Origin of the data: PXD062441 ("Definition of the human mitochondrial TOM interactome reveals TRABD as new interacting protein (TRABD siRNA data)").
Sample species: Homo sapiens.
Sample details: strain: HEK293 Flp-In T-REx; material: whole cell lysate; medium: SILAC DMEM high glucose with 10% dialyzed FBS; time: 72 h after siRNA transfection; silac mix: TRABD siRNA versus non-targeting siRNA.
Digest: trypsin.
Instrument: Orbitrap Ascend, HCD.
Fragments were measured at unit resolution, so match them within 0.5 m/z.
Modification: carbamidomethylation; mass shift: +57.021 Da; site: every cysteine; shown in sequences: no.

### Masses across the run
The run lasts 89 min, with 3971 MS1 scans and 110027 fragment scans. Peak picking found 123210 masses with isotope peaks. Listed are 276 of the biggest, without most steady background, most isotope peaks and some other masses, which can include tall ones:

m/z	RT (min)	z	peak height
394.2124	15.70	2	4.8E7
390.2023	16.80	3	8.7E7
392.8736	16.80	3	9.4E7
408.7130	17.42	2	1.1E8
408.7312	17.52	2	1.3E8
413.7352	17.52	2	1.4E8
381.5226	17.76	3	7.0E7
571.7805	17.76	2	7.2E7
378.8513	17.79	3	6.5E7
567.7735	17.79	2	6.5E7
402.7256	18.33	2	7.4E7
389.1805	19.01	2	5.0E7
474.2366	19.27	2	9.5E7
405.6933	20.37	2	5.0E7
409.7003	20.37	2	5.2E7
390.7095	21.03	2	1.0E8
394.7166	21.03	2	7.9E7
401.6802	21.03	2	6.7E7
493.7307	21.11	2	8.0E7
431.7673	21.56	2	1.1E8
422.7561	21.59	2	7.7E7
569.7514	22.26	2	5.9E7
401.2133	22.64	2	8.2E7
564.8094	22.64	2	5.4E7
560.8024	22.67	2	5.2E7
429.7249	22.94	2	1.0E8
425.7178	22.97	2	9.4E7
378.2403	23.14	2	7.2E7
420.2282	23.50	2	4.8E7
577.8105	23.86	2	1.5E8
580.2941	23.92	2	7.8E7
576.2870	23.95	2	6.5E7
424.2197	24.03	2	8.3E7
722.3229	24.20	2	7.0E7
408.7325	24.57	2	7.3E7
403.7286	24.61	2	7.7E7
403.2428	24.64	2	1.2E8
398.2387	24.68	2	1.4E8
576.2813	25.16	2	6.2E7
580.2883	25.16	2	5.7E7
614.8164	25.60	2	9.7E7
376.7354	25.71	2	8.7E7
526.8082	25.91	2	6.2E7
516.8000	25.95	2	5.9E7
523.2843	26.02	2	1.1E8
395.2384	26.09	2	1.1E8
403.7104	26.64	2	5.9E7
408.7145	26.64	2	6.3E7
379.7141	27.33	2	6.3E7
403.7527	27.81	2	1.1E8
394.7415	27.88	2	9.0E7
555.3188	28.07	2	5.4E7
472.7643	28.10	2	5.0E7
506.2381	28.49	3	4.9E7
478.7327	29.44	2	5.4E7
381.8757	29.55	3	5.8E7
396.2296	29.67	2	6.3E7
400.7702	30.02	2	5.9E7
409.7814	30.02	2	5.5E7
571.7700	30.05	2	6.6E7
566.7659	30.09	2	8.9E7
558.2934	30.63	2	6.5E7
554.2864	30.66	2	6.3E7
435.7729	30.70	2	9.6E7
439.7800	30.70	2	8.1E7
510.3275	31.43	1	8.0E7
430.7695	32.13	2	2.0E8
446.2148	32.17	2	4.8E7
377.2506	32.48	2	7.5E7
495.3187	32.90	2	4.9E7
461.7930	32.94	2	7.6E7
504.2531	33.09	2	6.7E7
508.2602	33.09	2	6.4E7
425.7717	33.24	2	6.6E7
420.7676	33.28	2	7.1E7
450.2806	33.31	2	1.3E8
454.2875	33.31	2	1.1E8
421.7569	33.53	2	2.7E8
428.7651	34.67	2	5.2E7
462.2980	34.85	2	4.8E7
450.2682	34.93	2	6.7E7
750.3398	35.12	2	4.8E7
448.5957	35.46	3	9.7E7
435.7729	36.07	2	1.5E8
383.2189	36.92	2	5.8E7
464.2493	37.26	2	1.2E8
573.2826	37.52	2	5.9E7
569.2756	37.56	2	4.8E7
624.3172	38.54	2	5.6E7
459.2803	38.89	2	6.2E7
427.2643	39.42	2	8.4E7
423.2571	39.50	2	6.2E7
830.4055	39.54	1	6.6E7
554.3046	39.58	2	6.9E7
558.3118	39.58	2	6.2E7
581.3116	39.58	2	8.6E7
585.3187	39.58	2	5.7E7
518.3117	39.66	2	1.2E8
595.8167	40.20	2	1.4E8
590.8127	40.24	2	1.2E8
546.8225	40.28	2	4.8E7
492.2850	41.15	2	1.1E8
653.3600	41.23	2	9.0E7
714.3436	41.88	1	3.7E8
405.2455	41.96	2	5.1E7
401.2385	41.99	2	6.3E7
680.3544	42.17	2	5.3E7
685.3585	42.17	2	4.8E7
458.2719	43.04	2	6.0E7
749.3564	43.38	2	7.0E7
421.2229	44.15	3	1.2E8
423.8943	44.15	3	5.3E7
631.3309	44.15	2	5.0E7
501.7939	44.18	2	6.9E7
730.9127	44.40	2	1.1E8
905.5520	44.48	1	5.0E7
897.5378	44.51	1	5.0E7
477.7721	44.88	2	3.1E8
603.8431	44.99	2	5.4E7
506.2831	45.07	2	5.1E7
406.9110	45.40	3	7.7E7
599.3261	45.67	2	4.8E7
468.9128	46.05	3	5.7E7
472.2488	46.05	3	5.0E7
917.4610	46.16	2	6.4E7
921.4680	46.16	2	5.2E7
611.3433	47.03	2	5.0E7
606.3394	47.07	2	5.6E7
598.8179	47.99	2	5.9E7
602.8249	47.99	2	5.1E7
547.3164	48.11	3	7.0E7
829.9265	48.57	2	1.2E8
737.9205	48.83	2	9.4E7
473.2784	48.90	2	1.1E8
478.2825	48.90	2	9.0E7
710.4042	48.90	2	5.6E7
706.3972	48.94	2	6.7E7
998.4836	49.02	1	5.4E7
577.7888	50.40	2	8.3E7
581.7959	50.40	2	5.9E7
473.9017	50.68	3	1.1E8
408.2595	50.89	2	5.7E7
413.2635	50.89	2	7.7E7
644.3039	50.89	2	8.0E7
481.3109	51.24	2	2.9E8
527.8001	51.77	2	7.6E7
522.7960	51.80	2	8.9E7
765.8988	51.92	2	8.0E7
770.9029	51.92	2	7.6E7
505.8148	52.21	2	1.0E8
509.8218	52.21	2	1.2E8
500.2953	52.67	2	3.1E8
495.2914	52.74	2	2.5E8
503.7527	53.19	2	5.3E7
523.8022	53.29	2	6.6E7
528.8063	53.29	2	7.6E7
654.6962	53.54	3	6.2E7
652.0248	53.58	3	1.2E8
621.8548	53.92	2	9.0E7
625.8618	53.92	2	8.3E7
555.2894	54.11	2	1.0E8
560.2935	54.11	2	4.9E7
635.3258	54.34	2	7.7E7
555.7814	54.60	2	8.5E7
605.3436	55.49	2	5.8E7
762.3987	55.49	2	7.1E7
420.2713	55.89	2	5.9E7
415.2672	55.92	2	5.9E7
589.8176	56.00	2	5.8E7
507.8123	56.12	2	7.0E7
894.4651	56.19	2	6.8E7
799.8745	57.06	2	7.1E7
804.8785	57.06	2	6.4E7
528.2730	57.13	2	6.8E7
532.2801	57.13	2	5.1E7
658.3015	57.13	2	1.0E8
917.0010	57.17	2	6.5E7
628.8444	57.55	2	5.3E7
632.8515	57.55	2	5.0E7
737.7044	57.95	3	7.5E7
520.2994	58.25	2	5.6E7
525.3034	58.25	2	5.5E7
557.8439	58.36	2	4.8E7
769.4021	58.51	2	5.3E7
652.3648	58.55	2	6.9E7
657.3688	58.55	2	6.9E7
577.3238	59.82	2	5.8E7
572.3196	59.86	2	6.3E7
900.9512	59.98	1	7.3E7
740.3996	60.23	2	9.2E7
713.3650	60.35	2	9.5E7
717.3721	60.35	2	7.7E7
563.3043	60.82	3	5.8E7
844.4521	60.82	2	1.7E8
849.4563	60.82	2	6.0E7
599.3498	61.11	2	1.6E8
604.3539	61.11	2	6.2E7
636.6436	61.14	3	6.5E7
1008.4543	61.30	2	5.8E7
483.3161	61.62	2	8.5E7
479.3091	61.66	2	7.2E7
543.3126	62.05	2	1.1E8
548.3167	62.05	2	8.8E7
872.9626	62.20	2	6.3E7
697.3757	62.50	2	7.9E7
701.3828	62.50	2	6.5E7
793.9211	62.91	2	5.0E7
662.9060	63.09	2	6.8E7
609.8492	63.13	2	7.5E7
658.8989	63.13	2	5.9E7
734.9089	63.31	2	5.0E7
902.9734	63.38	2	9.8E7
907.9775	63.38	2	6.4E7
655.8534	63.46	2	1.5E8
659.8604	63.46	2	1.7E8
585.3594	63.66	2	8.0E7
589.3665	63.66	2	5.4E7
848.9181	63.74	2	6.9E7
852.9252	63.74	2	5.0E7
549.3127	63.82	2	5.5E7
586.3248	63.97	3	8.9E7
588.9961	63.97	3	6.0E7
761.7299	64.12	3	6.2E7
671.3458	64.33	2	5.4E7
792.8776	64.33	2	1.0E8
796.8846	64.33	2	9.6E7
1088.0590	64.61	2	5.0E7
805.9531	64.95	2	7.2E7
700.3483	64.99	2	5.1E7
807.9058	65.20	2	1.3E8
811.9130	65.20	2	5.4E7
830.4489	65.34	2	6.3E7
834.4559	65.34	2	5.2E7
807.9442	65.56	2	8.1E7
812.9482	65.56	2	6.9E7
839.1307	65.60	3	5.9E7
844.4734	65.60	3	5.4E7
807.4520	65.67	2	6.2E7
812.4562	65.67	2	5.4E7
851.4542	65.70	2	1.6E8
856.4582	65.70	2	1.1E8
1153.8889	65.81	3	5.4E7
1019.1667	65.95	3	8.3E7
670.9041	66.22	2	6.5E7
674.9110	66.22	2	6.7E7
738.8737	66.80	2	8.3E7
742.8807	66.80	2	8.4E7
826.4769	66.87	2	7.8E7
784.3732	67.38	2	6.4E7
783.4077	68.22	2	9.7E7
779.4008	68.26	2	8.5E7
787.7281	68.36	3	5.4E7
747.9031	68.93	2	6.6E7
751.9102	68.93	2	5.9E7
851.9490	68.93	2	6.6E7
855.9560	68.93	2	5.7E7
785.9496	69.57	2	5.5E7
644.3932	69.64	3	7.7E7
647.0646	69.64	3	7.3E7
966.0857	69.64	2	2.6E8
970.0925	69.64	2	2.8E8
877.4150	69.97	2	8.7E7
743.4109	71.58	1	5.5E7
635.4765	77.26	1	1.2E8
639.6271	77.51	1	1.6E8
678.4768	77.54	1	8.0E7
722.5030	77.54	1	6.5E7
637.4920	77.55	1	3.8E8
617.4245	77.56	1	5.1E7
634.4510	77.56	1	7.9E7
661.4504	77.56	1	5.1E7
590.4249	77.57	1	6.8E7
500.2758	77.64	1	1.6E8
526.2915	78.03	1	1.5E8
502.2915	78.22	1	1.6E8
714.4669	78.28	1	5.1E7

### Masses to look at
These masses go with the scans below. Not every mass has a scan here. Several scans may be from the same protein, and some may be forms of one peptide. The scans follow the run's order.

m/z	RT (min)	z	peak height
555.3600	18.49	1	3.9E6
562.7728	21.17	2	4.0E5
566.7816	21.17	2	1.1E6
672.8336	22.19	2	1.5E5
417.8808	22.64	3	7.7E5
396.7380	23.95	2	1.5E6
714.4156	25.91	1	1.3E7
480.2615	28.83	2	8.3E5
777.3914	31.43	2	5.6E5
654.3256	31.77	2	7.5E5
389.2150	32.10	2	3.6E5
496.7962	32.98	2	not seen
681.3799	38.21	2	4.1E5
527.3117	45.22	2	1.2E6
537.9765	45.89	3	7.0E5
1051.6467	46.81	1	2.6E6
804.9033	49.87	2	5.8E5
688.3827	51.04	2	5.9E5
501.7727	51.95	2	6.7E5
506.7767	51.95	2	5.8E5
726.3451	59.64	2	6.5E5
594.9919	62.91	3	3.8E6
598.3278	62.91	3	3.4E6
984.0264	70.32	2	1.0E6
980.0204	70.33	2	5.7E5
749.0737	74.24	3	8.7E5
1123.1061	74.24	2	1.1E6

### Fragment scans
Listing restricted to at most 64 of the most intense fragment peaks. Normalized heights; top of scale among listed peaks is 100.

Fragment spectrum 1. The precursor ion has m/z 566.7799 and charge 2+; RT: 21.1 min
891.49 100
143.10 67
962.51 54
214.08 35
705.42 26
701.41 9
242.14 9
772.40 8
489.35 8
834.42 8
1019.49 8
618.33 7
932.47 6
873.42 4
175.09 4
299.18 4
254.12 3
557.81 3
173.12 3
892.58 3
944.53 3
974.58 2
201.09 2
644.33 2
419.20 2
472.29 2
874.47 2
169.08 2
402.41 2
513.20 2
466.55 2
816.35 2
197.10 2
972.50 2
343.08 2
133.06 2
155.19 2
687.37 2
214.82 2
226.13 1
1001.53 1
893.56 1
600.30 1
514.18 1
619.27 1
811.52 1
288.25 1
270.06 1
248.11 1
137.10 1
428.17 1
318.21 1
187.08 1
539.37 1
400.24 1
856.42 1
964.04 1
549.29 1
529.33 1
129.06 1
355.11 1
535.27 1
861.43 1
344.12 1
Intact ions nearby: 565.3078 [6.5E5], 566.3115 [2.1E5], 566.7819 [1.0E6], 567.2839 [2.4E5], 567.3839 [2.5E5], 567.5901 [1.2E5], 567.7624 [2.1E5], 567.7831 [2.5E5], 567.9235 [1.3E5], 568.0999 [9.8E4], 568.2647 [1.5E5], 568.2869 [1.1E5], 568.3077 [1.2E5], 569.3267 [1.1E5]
Assignments:
  173.12 a2
  201.09 b2
  419.20 y3
  489.35 b5
  557.81 prec-H2O++
  644.33 y5
  701.41 y6
  772.40 y7
  932.47 y8
  1019.49 y9
Proposed peptide: ISCAGPQTYK(+8)
Match confidence: fairly confident, 90%
Source protein: Zinc finger RNA-binding protein (ZFR, Q96KR1)

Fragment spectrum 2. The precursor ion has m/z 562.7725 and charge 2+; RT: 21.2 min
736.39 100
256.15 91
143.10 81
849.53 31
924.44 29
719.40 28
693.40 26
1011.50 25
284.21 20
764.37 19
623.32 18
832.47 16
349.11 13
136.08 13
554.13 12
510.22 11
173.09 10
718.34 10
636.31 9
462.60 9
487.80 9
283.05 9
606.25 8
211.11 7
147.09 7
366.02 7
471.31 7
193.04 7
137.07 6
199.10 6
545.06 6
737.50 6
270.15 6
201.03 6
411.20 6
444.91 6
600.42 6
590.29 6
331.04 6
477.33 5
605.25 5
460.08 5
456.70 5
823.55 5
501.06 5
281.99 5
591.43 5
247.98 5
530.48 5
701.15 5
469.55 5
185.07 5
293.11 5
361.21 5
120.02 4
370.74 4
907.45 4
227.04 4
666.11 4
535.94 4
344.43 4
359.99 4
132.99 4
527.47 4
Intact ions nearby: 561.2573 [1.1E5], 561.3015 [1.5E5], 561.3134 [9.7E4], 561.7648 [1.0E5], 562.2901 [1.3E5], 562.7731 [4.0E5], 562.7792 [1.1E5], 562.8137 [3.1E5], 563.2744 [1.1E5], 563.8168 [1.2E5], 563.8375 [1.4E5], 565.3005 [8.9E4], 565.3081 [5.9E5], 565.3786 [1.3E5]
Compared with scan 1, the neutral mass is about 8.01 Da lighter. Recurring here: that scan's b2. Shifted by that mass: that scan's y3 to 411.20, y5 to 636.31, y6 to 693.40, y7 to 764.37, y8 to 924.44.
Assignments:
  136.08 imm(Y)
  147.09 y1
  173.09 a2
  201.03 b2
  293.11 y2-NH3
  361.21 b3
  411.20 y3
  462.60 y8++
  636.31 y5
  693.40 y6
  764.37 y7
  907.45 y8-NH3
  924.44 y8
  1011.50 y9
Proposed peptide: ISCAGPQTYK
Match confidence: confident, 99%
Source protein: Zinc finger RNA-binding protein (ZFR, Q96KR1)

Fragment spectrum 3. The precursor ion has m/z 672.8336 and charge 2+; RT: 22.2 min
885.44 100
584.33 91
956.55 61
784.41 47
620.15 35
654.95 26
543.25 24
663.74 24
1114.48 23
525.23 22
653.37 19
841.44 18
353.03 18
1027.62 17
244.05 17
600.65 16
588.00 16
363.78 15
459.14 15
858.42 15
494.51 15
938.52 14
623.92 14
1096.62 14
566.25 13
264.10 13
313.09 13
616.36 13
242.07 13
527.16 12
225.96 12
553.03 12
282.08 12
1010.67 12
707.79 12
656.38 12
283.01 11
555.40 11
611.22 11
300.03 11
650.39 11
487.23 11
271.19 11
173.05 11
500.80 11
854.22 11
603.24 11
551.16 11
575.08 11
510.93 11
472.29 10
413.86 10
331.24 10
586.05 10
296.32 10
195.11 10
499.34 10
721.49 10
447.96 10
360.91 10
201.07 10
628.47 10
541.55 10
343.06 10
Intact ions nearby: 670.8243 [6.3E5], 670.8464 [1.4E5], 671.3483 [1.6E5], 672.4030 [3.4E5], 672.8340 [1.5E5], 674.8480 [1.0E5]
Assignments:
  300.03 b3-H2O
  487.23 y5
  543.25 b6-H2O
  566.25 y6-H2O
  584.33 y6
  653.37 y7-H2O
  656.38 b7-H2O
  663.74 prec-H2O++
  784.41 y8
  858.42 b9
  885.44 y9
  938.52 y10-H2O
  956.55 y10
  1027.62 y11
  1114.48 y12
Proposed peptide: ETSAATLSPGASSR(+10)
Match confidence: confident, 99%
Source protein: Testis-expressed protein 264 (TEX264, Q9Y6I9)

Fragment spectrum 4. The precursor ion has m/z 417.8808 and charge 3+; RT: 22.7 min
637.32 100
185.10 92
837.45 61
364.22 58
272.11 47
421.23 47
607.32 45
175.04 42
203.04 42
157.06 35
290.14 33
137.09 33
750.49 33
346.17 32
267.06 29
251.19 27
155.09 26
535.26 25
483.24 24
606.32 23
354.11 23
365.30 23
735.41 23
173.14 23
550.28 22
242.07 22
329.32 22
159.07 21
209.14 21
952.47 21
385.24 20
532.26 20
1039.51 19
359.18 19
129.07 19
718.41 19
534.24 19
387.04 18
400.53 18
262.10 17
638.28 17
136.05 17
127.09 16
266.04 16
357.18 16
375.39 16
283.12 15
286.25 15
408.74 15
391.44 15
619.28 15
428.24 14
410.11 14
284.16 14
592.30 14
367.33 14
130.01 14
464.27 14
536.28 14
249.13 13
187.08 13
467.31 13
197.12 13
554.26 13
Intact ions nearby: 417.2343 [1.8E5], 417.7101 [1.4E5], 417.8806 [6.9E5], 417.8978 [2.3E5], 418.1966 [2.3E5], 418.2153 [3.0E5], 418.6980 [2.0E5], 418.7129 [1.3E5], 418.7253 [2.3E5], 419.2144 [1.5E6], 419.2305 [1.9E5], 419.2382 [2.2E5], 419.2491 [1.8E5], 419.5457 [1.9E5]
Assignments:
  137.09 y1-H2O
  155.09 y1
  185.10 a2
  272.11 a3
  284.16 y2
  421.23 y3
  532.26 y4-H2O
  550.28 y4
  637.32 y5
  638.28 y5 13C
  750.49 y6
  837.45 y7
  952.47 y8
  1039.51 y9
Proposed peptide: LVSDSLSEHEK(+8)
Match confidence: confident, 99%
Source protein: Zinc finger RNA-binding protein (ZFR, Q96KR1)

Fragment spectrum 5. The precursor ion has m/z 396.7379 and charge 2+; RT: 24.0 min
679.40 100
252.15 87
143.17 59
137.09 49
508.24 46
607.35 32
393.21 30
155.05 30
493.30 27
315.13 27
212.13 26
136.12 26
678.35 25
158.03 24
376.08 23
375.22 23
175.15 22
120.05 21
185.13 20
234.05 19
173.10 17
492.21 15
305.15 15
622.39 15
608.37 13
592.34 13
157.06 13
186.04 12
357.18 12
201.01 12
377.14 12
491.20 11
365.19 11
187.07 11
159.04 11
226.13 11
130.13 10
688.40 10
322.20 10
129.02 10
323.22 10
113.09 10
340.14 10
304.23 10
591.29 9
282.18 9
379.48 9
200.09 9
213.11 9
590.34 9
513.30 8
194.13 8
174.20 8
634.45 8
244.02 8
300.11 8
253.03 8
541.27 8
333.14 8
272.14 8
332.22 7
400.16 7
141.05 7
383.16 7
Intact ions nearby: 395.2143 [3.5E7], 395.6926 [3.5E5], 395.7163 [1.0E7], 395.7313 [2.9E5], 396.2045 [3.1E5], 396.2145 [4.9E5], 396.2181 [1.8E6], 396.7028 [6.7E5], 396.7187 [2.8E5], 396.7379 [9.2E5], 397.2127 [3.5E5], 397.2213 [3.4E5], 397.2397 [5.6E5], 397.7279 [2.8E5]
Assignments:
  137.09 y1-H2O
  155.05 y1
  157.06 a2
  185.13 b2
  252.15 y2
  365.19 y3
  400.16 a4
  541.27 b5
  590.34 y5-H2O
  591.29 y5-NH3
  608.37 y5
  679.40 y6
Proposed peptide: IAENLPK(+8)
Match confidence: confident, 98%
Source protein: Zinc finger RNA-binding protein (ZFR, Q96KR1)

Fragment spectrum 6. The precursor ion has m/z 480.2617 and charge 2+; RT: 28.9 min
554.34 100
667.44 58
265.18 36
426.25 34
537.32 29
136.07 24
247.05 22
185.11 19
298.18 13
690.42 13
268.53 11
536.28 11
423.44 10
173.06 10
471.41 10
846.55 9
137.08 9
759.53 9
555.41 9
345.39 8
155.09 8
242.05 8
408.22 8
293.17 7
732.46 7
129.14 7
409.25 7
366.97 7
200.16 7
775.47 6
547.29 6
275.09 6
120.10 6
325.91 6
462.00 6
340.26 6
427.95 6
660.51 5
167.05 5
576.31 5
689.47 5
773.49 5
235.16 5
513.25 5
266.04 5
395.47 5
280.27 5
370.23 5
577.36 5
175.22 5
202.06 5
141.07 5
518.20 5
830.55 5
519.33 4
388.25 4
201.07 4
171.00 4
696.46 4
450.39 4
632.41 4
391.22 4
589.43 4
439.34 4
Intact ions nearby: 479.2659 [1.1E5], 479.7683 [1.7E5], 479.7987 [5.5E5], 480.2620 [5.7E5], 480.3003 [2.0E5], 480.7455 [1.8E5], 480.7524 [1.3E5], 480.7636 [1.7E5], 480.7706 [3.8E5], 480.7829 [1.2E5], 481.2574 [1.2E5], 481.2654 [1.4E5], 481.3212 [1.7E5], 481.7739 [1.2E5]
Assignments:
  136.07 imm(Y)
  185.11 y1
  265.18 a2
  275.09 b2-H2O
  280.27 y2-H2O
  293.17 b2
  298.18 y2
  388.25 b3-H2O
  408.22 y3-H2O
  426.25 y3
  471.41 prec-H2O++
  536.28 y4-H2O
  537.32 y4-NH3
  554.34 y4
  555.41 y4 13C
  667.44 y5
  775.47 b6
  830.55 y6
Proposed peptide: EYIQQLR(+10)
Match confidence: confident, 98%
Source protein: Large ribosomal subunit protein uL22m (MRPL22, Q9NWU5) (or a close relative)

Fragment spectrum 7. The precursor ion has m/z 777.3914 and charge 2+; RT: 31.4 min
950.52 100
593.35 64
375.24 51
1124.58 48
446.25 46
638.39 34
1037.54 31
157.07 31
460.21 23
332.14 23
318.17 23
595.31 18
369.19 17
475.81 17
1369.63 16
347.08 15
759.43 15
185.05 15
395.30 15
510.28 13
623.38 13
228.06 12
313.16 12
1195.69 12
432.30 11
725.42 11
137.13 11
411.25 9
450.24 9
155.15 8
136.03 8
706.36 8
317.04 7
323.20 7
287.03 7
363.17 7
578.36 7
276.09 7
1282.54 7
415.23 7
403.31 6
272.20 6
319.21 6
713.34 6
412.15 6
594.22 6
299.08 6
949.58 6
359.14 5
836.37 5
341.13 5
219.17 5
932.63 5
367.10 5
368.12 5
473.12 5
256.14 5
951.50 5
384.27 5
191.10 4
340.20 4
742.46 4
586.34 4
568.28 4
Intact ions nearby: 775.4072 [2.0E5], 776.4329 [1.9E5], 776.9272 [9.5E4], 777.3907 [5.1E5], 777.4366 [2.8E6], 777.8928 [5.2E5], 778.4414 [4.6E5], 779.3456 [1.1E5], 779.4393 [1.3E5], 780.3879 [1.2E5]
Assignments:
  157.07 a2
  185.05 y1 or b2
  272.20 b3
  341.13 b4-H2O
  359.14 b4
  369.19 y3
  475.81 y9++
  510.28 y10-H2O++
  586.34 b7-H2O
  638.39 y6
  725.42 y7
  836.37 y8-NH3
  932.63 y9-H2O
  950.52 y9
  951.50 y9 13C
  1037.54 y10
  1124.58 y11
  1195.69 y12
  1282.54 y13
  1369.63 y14 or b15
Proposed peptide: AISSASSPQSPGDALR(+10)
Match confidence: confident, 99%
Source protein: Zinc finger RNA-binding protein (ZFR, Q96KR1)

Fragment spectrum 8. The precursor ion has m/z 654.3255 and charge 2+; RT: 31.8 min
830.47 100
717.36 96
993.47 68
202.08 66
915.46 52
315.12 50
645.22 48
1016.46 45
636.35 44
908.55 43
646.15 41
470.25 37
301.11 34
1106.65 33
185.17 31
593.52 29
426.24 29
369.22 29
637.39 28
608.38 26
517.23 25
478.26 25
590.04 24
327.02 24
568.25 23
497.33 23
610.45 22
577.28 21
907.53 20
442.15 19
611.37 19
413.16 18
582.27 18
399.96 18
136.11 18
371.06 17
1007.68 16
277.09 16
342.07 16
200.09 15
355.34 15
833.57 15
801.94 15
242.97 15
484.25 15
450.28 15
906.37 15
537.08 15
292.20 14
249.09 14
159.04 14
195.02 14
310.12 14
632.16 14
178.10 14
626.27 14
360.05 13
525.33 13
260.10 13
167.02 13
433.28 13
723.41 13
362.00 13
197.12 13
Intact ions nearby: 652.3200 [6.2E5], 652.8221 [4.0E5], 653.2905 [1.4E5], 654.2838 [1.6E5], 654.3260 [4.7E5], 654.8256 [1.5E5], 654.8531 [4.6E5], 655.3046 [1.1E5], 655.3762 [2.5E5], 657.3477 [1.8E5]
Assignments:
  136.11 imm(Y)
  185.17 y1
  202.08 b2
  315.12 b3
  413.16 y4-NH3
  450.28 a4
  478.26 b4
  497.33 y9++
  517.23 y5
  645.22 prec-H2O++
  717.36 y7
  830.47 y8
  993.47 y9
  1106.65 y10
Proposed peptide: SNLYIAESTSGR(+10)
Match confidence: confident, 99%
Source protein: Large ribosomal subunit protein uL22m (MRPL22, Q9NWU5)

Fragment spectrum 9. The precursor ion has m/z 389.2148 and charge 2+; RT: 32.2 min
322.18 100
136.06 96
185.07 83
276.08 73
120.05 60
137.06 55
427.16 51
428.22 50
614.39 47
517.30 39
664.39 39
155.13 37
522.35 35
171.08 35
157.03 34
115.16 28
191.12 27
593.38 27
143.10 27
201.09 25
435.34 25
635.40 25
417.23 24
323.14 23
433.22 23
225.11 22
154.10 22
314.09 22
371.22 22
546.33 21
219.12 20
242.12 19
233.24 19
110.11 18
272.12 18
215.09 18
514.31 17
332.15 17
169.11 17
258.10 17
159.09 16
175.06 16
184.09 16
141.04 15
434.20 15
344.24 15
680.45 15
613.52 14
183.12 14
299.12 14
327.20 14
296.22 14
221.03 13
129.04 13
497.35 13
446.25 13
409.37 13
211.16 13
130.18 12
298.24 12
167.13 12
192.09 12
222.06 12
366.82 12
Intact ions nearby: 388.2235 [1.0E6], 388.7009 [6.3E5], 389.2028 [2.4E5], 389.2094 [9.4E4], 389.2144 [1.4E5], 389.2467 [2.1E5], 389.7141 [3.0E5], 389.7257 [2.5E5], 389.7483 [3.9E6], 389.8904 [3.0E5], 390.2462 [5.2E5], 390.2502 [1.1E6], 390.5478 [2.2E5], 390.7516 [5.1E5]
Assignments:
  110.11 imm(H)
  167.13 b2-H2O or y1-H2O
  185.07 y1 or b2
  296.22 y2-H2O
  314.09 y2
  327.20 b4
  522.35 y4
  593.38 y5 or b6
Proposed peptide: AIAAHER(+10)
Match confidence: leaning, 65%
Source protein: tRNA (34-2'-O)-methyltransferase regulator WDR6 (WDR6, Q9NNW5), if the peptide is right

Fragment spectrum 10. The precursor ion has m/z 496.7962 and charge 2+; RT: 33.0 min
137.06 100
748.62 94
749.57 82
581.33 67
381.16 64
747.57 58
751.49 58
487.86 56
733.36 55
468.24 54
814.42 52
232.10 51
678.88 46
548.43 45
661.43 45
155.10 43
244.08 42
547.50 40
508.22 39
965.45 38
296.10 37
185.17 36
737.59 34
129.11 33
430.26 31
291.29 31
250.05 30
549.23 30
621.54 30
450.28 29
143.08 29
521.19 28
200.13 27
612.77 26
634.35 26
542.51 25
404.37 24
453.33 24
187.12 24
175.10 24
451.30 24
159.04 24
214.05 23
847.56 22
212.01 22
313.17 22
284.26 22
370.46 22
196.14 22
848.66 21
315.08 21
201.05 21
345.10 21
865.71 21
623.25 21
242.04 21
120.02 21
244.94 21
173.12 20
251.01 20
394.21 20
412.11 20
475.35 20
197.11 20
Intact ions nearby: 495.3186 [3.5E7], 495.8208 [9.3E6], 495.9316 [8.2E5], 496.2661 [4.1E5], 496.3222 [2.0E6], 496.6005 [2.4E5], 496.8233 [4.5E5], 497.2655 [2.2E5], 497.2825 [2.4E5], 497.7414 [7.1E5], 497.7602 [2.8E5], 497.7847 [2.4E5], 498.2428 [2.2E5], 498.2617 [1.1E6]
Assignments:
  137.06 y1-H2O
  155.10 y1
  214.05 a2
  242.04 b2
  284.26 y2
  291.29 y5++
  296.10 b3-NH3
  313.17 b3
  381.16 y3
  394.21 b4-H2O
  412.11 b4
  450.28 y4-H2O
  468.24 y4
  487.86 prec-H2O++
  581.33 y5
  751.49 y7
Proposed peptide: QLAVISPEK(+8)
Match confidence: confident, 99%
Source protein: Zinc finger RNA-binding protein (ZFR, Q96KR1)

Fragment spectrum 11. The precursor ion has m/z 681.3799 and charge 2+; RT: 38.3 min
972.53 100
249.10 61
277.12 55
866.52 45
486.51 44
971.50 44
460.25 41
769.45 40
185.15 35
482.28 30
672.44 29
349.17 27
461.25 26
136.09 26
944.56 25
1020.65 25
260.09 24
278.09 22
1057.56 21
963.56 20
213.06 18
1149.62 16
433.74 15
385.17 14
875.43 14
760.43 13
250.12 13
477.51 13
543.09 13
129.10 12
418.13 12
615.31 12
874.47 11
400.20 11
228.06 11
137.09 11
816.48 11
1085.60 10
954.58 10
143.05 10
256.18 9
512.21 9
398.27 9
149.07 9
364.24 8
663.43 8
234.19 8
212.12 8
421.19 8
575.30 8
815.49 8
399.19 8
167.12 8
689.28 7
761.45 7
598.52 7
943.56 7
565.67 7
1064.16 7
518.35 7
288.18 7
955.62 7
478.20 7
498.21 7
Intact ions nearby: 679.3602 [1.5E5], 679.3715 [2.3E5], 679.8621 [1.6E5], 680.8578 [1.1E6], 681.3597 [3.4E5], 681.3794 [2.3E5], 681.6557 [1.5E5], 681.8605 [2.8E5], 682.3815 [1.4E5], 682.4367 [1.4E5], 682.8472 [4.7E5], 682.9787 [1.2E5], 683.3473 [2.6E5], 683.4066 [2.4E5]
Assignments:
  185.15 a2
  213.06 b2
  234.19 y2-H2O
  349.17 y3
  385.17 y7++
  433.74 y8++
  460.25 y4-H2O
  482.28 y9++
  769.45 y7
  866.52 y8
  963.56 y9
  1020.65 y10
  1149.62 y11
Proposed peptide: LVEGPPPPPEPPK(+8)
Match confidence: confident, 99%
Source protein: Large ribosomal subunit protein uL22m (MRPL22, Q9NWU5)

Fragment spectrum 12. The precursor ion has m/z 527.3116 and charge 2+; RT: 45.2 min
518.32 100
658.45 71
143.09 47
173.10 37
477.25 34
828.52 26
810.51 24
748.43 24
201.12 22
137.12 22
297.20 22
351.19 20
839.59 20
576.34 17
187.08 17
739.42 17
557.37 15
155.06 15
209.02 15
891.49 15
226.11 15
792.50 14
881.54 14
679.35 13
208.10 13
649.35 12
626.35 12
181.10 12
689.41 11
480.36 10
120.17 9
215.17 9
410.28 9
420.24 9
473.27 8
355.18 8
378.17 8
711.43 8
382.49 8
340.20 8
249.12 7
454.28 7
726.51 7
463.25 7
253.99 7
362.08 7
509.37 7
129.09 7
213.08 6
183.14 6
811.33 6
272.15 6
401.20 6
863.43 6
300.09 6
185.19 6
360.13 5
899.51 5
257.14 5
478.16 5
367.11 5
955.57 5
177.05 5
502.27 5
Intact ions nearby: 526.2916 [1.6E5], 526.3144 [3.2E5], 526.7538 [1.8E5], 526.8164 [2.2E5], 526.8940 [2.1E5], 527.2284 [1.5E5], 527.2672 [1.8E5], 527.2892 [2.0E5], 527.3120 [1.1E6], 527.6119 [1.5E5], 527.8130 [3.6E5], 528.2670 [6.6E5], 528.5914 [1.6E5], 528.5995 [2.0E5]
Assignments:
  120.17 imm(F)
  137.12 y1-H2O
  155.06 y1
  208.10 b2-H2O
  209.02 b2-NH3
  226.11 b2 or y2
  297.20 y3
  378.17 b4-H2O
  410.28 y4
  463.25 y9++
  518.32 prec-H2O++
  557.37 y5
  626.35 b6-H2O
  658.45 y6
  739.42 b7-H2O
  810.51 y8-H2O or b8-H2O
  828.52 y8
  881.54 b9-H2O
  899.51 b9
Proposed peptide: QPGITFIAAK(+8)
Match confidence: confident, 99%
Source protein: Cathepsin D (CTSD, P07339)

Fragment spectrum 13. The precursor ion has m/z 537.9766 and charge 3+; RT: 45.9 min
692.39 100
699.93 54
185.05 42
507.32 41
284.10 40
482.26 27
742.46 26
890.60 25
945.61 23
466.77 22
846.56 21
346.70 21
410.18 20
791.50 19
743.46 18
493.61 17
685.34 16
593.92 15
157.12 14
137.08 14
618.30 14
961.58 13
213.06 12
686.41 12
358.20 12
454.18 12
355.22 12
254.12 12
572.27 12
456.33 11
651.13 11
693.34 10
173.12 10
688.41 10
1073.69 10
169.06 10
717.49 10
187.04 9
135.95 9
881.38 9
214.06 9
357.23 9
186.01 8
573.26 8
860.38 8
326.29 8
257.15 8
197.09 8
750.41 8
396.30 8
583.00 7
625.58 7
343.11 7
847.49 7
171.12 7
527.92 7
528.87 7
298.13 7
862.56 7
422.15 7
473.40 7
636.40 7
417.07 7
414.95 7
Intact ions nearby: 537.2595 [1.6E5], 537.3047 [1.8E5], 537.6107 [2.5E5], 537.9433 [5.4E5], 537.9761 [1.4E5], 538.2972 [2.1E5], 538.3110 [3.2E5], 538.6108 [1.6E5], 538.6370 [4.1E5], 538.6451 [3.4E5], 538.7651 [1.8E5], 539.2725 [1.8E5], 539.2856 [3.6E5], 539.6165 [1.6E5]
Assignments:
  185.05 y1
  197.09 b2-NH3
  298.13 y2
  396.30 y10+++
  414.95 y7-H2O++
  473.40 y8++
  482.26 y4
  593.92 y10++
  618.30 y5
  699.93 y12++
  717.49 y6
  846.56 y7
  847.49 y7 13C
  945.61 y8
  1073.69 y9
Proposed peptide: VNPDLQVEVK(+8)PSIR(+10)
Match confidence: confident, 99%
Source protein: Zinc finger RNA-binding protein (ZFR, Q96KR1)

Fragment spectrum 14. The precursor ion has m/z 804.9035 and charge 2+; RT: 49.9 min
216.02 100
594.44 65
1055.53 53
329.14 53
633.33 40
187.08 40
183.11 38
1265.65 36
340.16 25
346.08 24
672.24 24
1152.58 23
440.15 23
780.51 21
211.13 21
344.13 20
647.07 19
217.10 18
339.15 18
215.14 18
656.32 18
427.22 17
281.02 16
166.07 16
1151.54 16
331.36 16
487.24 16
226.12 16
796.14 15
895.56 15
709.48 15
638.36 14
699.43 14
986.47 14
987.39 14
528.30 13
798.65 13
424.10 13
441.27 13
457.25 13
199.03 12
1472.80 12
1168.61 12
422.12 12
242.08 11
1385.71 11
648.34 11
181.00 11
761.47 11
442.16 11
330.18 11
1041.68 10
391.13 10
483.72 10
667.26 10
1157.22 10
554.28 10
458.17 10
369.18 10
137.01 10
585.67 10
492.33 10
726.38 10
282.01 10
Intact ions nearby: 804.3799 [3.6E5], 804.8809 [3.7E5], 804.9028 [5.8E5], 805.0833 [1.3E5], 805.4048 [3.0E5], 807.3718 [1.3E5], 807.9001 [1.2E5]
Assignments:
  187.08 a2
  215.14 b2
  226.12 y2
  339.15 y3
  344.13 b3
  528.30 y10++
  554.28 b5
  594.44 y6
  633.33 y12++
  709.48 y7
  780.51 y8
  796.14 prec-H2O++
  895.56 y9
  1055.53 y10
  1151.54 y11-NH3
  1168.61 y11
  1265.65 y12
Proposed peptide: TLEPICDADPSALAK(+8)
Match confidence: confident, 99%
Source protein: RNA-binding protein 26 (RBM26, Q5T8P6)

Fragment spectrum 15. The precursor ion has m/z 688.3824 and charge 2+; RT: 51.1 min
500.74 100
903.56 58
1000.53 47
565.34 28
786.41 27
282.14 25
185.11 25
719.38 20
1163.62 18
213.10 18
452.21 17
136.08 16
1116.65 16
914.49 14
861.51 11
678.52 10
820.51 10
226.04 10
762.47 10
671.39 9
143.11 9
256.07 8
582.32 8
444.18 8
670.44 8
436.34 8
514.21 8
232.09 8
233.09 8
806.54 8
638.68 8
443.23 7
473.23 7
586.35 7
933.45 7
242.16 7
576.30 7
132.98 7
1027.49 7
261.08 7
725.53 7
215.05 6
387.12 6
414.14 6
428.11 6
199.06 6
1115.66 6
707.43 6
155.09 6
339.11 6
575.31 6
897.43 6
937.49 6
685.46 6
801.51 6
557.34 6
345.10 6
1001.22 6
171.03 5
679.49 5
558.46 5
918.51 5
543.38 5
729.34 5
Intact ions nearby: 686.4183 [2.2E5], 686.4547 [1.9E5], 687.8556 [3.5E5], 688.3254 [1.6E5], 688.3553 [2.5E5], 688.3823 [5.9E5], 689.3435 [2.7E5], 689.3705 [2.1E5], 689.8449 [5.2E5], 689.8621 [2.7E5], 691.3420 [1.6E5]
Assignments:
  136.08 imm(Y)
  185.11 y1
  213.10 b2
  282.14 y2
  452.21 y8++
  473.23 b4
  500.74 y9++
  565.34 y5
  582.32 y10++
  670.44 a6
  678.52 y6
  806.54 y7
  903.56 y8
  1000.53 y9
  1163.62 y10
Proposed peptide: IVYPPQLPGEPR(+10)
Match confidence: confident, 99%
Source protein: Large ribosomal subunit protein uL22m (MRPL22, Q9NWU5)

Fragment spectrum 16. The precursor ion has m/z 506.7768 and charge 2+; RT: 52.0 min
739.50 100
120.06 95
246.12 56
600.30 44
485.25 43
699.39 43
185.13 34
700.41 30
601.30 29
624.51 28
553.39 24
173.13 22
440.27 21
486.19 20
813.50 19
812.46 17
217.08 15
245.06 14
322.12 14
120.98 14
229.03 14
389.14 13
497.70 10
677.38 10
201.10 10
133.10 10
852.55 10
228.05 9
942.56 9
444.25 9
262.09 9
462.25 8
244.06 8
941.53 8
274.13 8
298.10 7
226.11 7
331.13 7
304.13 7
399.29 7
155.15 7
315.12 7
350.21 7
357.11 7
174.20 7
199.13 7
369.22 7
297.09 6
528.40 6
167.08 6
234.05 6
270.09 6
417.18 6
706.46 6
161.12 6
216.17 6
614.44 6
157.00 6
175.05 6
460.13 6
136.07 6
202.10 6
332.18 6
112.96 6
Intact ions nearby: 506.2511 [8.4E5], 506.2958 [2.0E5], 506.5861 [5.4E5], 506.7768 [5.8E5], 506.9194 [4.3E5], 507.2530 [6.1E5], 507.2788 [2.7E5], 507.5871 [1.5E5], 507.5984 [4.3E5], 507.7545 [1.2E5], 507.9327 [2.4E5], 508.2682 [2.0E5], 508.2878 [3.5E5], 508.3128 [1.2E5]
Assignments:
  133.10 a1
  167.08 y1-H2O
  185.13 y1
  246.12 a2
  274.13 b2
  298.10 y2
  369.22 y3
  389.14 b3
  440.27 y4
  460.13 b4
  497.70 prec-H2O++
  553.39 y5
  624.51 y6
  739.50 y7
  852.55 y8
Proposed peptide: CLDALAALR(+10)
Match confidence: confident, 99%
Source protein: Zinc finger RNA-binding protein (ZFR, Q96KR1)

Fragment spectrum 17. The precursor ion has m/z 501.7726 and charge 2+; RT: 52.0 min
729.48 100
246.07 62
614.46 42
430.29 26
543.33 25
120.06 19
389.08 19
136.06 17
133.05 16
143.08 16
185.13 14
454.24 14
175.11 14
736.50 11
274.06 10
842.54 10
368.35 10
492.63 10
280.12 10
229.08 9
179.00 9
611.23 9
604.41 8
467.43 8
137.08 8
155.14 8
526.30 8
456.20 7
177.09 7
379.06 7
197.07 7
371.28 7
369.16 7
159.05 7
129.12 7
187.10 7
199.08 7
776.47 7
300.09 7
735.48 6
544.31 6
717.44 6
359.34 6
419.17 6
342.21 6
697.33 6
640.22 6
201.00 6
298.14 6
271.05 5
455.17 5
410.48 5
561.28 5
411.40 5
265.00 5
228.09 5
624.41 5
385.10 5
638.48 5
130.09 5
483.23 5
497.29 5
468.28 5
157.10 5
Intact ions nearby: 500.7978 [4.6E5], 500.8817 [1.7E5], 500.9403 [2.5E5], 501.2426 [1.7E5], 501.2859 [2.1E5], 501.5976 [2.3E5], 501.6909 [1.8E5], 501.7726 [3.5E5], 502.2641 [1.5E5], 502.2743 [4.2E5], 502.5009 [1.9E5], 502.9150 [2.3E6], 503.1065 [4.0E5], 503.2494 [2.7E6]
Relative to scan 16, this peptide measures about 10.01 Da lighter. Recurring here: that scan's b2 and b3. Shifted by that mass: that scan's y1 to 175.11, y3 to 359.34, y4 to 430.29, y5 to 543.33, y6 to 614.46.
Assignments:
  133.05 a1
  157.10 y1-H2O
  175.11 y1
  246.07 a2
  274.06 b2
  342.21 y3-NH3
  359.34 y3
  389.08 b3
  430.29 y4
  492.63 prec-H2O++
  526.30 y5-NH3
  543.33 y5
  544.31 y5 13C
  614.46 y6
  697.33 b7-H2O
  729.48 y7
  842.54 y8
Proposed peptide: CLDALAALR
Match confidence: confident, 99%
Source protein: Zinc finger RNA-binding protein (ZFR, Q96KR1)

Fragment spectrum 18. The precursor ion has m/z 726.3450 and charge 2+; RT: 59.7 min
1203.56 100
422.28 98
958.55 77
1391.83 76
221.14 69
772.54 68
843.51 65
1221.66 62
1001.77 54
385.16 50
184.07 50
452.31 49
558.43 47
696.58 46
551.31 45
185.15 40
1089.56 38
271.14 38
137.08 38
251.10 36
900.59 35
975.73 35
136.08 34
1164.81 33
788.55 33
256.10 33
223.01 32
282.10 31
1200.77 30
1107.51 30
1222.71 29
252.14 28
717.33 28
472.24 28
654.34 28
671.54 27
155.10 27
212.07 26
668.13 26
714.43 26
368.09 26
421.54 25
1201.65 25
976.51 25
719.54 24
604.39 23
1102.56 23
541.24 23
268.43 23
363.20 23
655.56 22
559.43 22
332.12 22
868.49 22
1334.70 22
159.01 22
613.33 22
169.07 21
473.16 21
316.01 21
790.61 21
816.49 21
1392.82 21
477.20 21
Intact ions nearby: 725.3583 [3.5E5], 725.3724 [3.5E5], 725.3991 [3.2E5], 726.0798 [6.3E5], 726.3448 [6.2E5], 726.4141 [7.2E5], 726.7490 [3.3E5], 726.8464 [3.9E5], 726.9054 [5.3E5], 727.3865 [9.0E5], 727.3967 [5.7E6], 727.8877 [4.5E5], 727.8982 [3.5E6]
Assignments:
  136.08 imm(Y)
  185.15 y1
  221.14 a2
  282.10 y2
  363.20 b3
  422.28 y7++
  452.31 y4
  477.20 b4-NH3
  551.31 y5
  714.43 y6
  717.33 prec-H2O++
  843.51 y7
  958.55 y8
  1089.56 y9
  1203.56 y10
Proposed peptide: TFNMDEYVGLPR(+10)
Match confidence: confident, 99%
Source protein: Glucosamine-6-phosphate deaminase 1 (GNPDA1, P46926) (or a close relative)

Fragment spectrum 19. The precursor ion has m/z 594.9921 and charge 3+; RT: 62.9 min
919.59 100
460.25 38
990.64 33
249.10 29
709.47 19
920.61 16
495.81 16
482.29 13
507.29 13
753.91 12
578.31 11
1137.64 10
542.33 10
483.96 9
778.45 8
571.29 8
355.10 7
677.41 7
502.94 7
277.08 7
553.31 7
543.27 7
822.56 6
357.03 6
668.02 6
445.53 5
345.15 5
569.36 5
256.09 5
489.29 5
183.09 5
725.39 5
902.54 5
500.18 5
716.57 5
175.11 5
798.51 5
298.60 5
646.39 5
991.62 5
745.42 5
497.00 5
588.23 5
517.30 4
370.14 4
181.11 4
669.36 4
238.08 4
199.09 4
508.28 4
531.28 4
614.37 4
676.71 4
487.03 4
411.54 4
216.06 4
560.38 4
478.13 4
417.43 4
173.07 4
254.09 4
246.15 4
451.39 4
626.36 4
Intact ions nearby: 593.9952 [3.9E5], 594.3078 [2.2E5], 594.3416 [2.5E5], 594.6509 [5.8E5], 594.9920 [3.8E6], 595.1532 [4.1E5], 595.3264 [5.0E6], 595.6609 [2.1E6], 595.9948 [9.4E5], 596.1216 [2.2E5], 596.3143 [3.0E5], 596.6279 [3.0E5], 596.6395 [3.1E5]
Assignments:
  175.11 y1
  246.15 y2
  249.10 a2
  460.25 y8++
  482.29 y4
  483.96 y13+++
  495.81 y9++
  569.36 y10++
  578.31 y5-H2O
  626.36 y11++
  646.39 b6
  709.47 y6
  725.39 y13++
  753.91 y14++
  822.56 y7
  902.54 y8-NH3
  919.59 y8
  920.61 y8 13C
  990.64 y9
  991.62 y9 13C
  1137.64 y10
Proposed peptide: LYGPTNFAPIINHVAR
Match confidence: confident, 99%
Source protein: Copine-1 (CPNE1, Q99829)

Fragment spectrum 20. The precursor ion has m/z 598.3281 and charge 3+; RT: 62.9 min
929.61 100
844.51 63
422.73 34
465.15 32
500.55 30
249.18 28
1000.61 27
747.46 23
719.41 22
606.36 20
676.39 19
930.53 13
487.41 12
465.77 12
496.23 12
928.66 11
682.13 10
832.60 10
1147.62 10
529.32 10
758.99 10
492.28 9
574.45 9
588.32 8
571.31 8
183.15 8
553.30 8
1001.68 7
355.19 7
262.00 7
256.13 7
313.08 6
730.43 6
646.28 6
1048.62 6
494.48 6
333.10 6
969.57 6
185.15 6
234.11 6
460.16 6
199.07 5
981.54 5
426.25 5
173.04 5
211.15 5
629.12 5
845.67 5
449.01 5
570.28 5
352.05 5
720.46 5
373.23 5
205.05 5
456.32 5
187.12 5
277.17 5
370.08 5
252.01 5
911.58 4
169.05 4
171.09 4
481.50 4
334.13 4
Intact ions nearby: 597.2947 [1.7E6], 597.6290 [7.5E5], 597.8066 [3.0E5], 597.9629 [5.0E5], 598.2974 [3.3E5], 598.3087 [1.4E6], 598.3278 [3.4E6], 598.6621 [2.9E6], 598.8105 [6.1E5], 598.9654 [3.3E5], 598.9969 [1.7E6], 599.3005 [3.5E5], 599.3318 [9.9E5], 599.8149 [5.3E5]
Against scan 19, the neutral mass is about 10.01 Da heavier. The peaks in common include that scan's b6. Moved by the same mass: scan 19's y1 to 185.15, y2 to 256.13, y4 to 492.28, y6 to 719.41, y7 to 832.60.
Assignments:
  185.15 y1
  249.18 a2
  256.13 y2
  277.17 b2
  355.19 y3
  465.15 y8++
  487.41 y13+++
  492.28 y4
  574.45 y10++
  588.32 y5-H2O
  606.36 y5
  646.28 b6
  682.13 y12++
  719.41 y6
  720.46 y6 13C
  730.43 y13++
  758.99 y14++
  832.60 y7
  929.61 y8
  930.53 y8 13C
  1000.61 y9
  1001.68 y9 13C
  1147.62 y10
Proposed peptide: LYGPTNFAPIINHVAR(+10)
Match confidence: confident, 99%
Source protein: Copine-1 (CPNE1, Q99829)

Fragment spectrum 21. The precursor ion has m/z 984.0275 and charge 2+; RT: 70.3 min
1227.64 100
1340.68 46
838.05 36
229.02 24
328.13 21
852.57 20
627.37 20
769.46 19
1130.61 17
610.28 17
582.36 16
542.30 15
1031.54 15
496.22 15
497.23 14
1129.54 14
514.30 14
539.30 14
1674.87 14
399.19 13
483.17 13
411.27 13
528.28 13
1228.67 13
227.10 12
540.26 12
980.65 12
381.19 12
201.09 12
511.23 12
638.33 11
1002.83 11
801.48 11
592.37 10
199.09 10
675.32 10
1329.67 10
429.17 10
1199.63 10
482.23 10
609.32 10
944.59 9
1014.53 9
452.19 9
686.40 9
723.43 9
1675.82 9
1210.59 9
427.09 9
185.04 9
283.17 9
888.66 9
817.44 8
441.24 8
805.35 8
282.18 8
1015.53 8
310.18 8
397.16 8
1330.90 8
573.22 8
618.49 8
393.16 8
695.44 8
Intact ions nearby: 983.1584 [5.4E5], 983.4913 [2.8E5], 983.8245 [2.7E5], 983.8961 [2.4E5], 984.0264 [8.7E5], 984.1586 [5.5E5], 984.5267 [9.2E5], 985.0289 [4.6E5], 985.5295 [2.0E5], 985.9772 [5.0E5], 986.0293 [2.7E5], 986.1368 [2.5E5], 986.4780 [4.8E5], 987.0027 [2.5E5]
Assignments:
  201.09 b2
  282.18 b3-H2O
  283.17 y2
  393.16 y3-H2O
  397.16 b4-NH3
  411.27 y3
  511.23 b5-NH3
  528.28 b5
  542.30 y4
  609.32 b6-H2O
  610.28 b6-NH3
  627.37 b6
  638.33 y5-NH3
  723.43 b7-NH3
  769.46 y6
  1014.53 y8-NH3
  1031.54 y8
  1130.61 y9
  1210.59 y10-NH3
  1227.64 y10
  1228.67 y10 13C
  1340.68 y11
Proposed peptide: ISVNNVLPVFDNLMQQK(+8)
Match confidence: confident, 99%
Source protein: Cathepsin D (CTSD, P07339)

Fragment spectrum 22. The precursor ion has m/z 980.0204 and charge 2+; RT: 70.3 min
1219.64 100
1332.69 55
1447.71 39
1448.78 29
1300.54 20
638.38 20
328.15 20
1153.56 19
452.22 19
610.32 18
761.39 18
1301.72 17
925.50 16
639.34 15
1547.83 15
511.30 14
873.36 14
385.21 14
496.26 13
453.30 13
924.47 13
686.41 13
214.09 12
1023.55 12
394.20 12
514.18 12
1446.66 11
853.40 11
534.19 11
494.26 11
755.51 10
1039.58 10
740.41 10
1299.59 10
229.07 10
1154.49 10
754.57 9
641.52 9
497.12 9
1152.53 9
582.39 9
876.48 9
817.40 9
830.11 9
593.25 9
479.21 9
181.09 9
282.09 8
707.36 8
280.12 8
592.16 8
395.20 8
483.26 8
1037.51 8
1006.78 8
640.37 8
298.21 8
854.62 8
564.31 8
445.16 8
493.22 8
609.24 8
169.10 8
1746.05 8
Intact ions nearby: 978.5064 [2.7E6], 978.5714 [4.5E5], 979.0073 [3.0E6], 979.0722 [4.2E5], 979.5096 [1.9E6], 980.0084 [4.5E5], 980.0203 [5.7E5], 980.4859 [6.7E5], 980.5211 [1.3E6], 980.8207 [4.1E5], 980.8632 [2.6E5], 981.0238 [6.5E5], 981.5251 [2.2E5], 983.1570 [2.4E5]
Relative to scan 21, the neutral mass is about 8.01 Da lighter. Shifted by that mass: that scan's y4 to 534.19, y6 to 761.39, y8 to 1023.55, y10 to 1219.64, y11 to 1332.69.
Assignments:
  282.09 b3-H2O
  385.21 y3-H2O
  511.30 b5-NH3
  534.19 y4
  609.24 b6-H2O
  610.32 b6-NH3 or y10++
  740.41 b7
  761.39 y6
  876.48 y7
  1023.55 y8
  1219.64 y10
  1332.69 y11
Proposed peptide: ISVNNVLPVFDNLMQQK
Match confidence: fairly confident, 90%
Source protein: Cathepsin D (CTSD, P07339)

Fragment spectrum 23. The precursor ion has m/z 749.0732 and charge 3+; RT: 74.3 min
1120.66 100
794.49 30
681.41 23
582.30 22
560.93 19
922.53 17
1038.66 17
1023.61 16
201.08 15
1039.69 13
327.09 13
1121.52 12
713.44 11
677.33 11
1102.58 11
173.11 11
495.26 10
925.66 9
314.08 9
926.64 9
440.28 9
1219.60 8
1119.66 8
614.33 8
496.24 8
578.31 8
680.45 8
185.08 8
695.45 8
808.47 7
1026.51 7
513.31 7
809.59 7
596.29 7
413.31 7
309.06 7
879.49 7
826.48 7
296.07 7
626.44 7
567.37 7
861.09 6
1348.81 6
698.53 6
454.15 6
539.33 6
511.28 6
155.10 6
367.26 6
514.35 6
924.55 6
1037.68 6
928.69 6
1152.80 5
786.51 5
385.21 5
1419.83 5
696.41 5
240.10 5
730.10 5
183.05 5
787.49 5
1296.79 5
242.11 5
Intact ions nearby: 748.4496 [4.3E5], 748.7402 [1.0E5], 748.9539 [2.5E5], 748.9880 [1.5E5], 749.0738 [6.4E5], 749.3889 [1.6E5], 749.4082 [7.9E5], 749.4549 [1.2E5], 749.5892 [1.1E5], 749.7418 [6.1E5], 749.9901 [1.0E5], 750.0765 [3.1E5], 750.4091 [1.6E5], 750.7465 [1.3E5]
Assignments:
  173.11 a2
  183.05 b2-H2O
  185.08 y1
  201.08 b2
  314.08 b3 or y2-H2O
  367.26 b4-H2O
  385.21 b4
  495.26 y3
  513.31 b5
  560.93 y9++
  582.30 y4
  596.29 b6-H2O
  614.33 b6
  681.41 y5
  695.45 b7-H2O
  713.44 b7
  794.49 y6
  808.47 b8-H2O
  826.48 b8
  879.49 b9-H2O
  922.53 y7
  1023.61 y8
  1026.51 b10
  1102.58 y9-H2O
  1120.66 y9
  1121.52 y9 13C
  1219.60 y10
  1348.81 y11
  1419.83 y12
Proposed peptide: EALAQTVLAEVPTQLVSYFR(+10)
Match confidence: confident, 99%
Source protein: Copine-1 (CPNE1, Q99829)

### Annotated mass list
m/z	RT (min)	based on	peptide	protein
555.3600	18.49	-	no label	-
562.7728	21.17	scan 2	ISCAGPQTYK	ZFR
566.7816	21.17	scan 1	ISCAGPQTYK(+8)	ZFR
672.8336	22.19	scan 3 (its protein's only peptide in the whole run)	ETSAATLSPGASSR(+10)	TEX264 (rests on one peptide)
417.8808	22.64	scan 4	LVSDSLSEHEK(+8)	ZFR
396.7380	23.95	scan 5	IAENLPK(+8)	ZFR
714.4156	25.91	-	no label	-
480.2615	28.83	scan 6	EYIQQLR(+10)	MRPL22 (or a close relative)
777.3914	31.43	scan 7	AISSASSPQSPGDALR(+10)	ZFR
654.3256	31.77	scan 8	SNLYIAESTSGR(+10)	MRPL22
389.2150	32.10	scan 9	AIAAHER(+10) (uncertain)	WDR6, if the peptide is right
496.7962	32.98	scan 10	QLAVISPEK(+8)	ZFR
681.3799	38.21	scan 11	LVEGPPPPPEPPK(+8)	MRPL22
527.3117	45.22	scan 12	QPGITFIAAK(+8)	CTSD
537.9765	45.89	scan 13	VNPDLQVEVK(+8)PSIR(+10)	ZFR
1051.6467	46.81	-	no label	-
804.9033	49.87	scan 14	TLEPICDADPSALAK(+8)	RBM26
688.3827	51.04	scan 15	IVYPPQLPGEPR(+10)	MRPL22
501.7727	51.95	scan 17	CLDALAALR	ZFR
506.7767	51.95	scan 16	CLDALAALR(+10)	ZFR
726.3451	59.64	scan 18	TFNMDEYVGLPR(+10)	GNPDA1 (or a close relative)
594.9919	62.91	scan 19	LYGPTNFAPIINHVAR	CPNE1
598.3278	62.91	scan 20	LYGPTNFAPIINHVAR(+10)	CPNE1
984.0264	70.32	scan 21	ISVNNVLPVFDNLMQQK(+8)	CTSD
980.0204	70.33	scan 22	ISVNNVLPVFDNLMQQK	CTSD
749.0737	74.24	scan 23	EALAQTVLAEVPTQLVSYFR(+10)	CPNE1
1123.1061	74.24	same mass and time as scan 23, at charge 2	EALAQTVLAEVPTQLVSYFR(+10)	CPNE1

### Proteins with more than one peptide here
- Scans 1, 2, 4, 5, 7, 10, 13, 16 and 17: 7 peptides of Zinc finger RNA-binding protein (ZFR, Q96KR1). These scans cover residues 338-347, 614-627, 757-767, 824-839, 899-907 and 954-969 of its 1074 residues.
- Scans 6, 8, 11 and 15: 4 peptides of Large ribosomal subunit protein uL22m (MRPL22, Q9NWU5). These scans cover residues 51-62, 132-143, 172-184 and 192-198 of its 206 residues. 1 of the peptides could also come from a close relative.
- Scans 12, 21 and 22: 2 peptides of Cathepsin D (CTSD, P07339). These scans cover residues 185-194 and 206-222 of its 412 residues.
- Scans 19, 20 and 23: 2 peptides of Copine-1 (CPNE1, Q99829). These scans cover residues 385-400 and 495-514 of its 537 residues.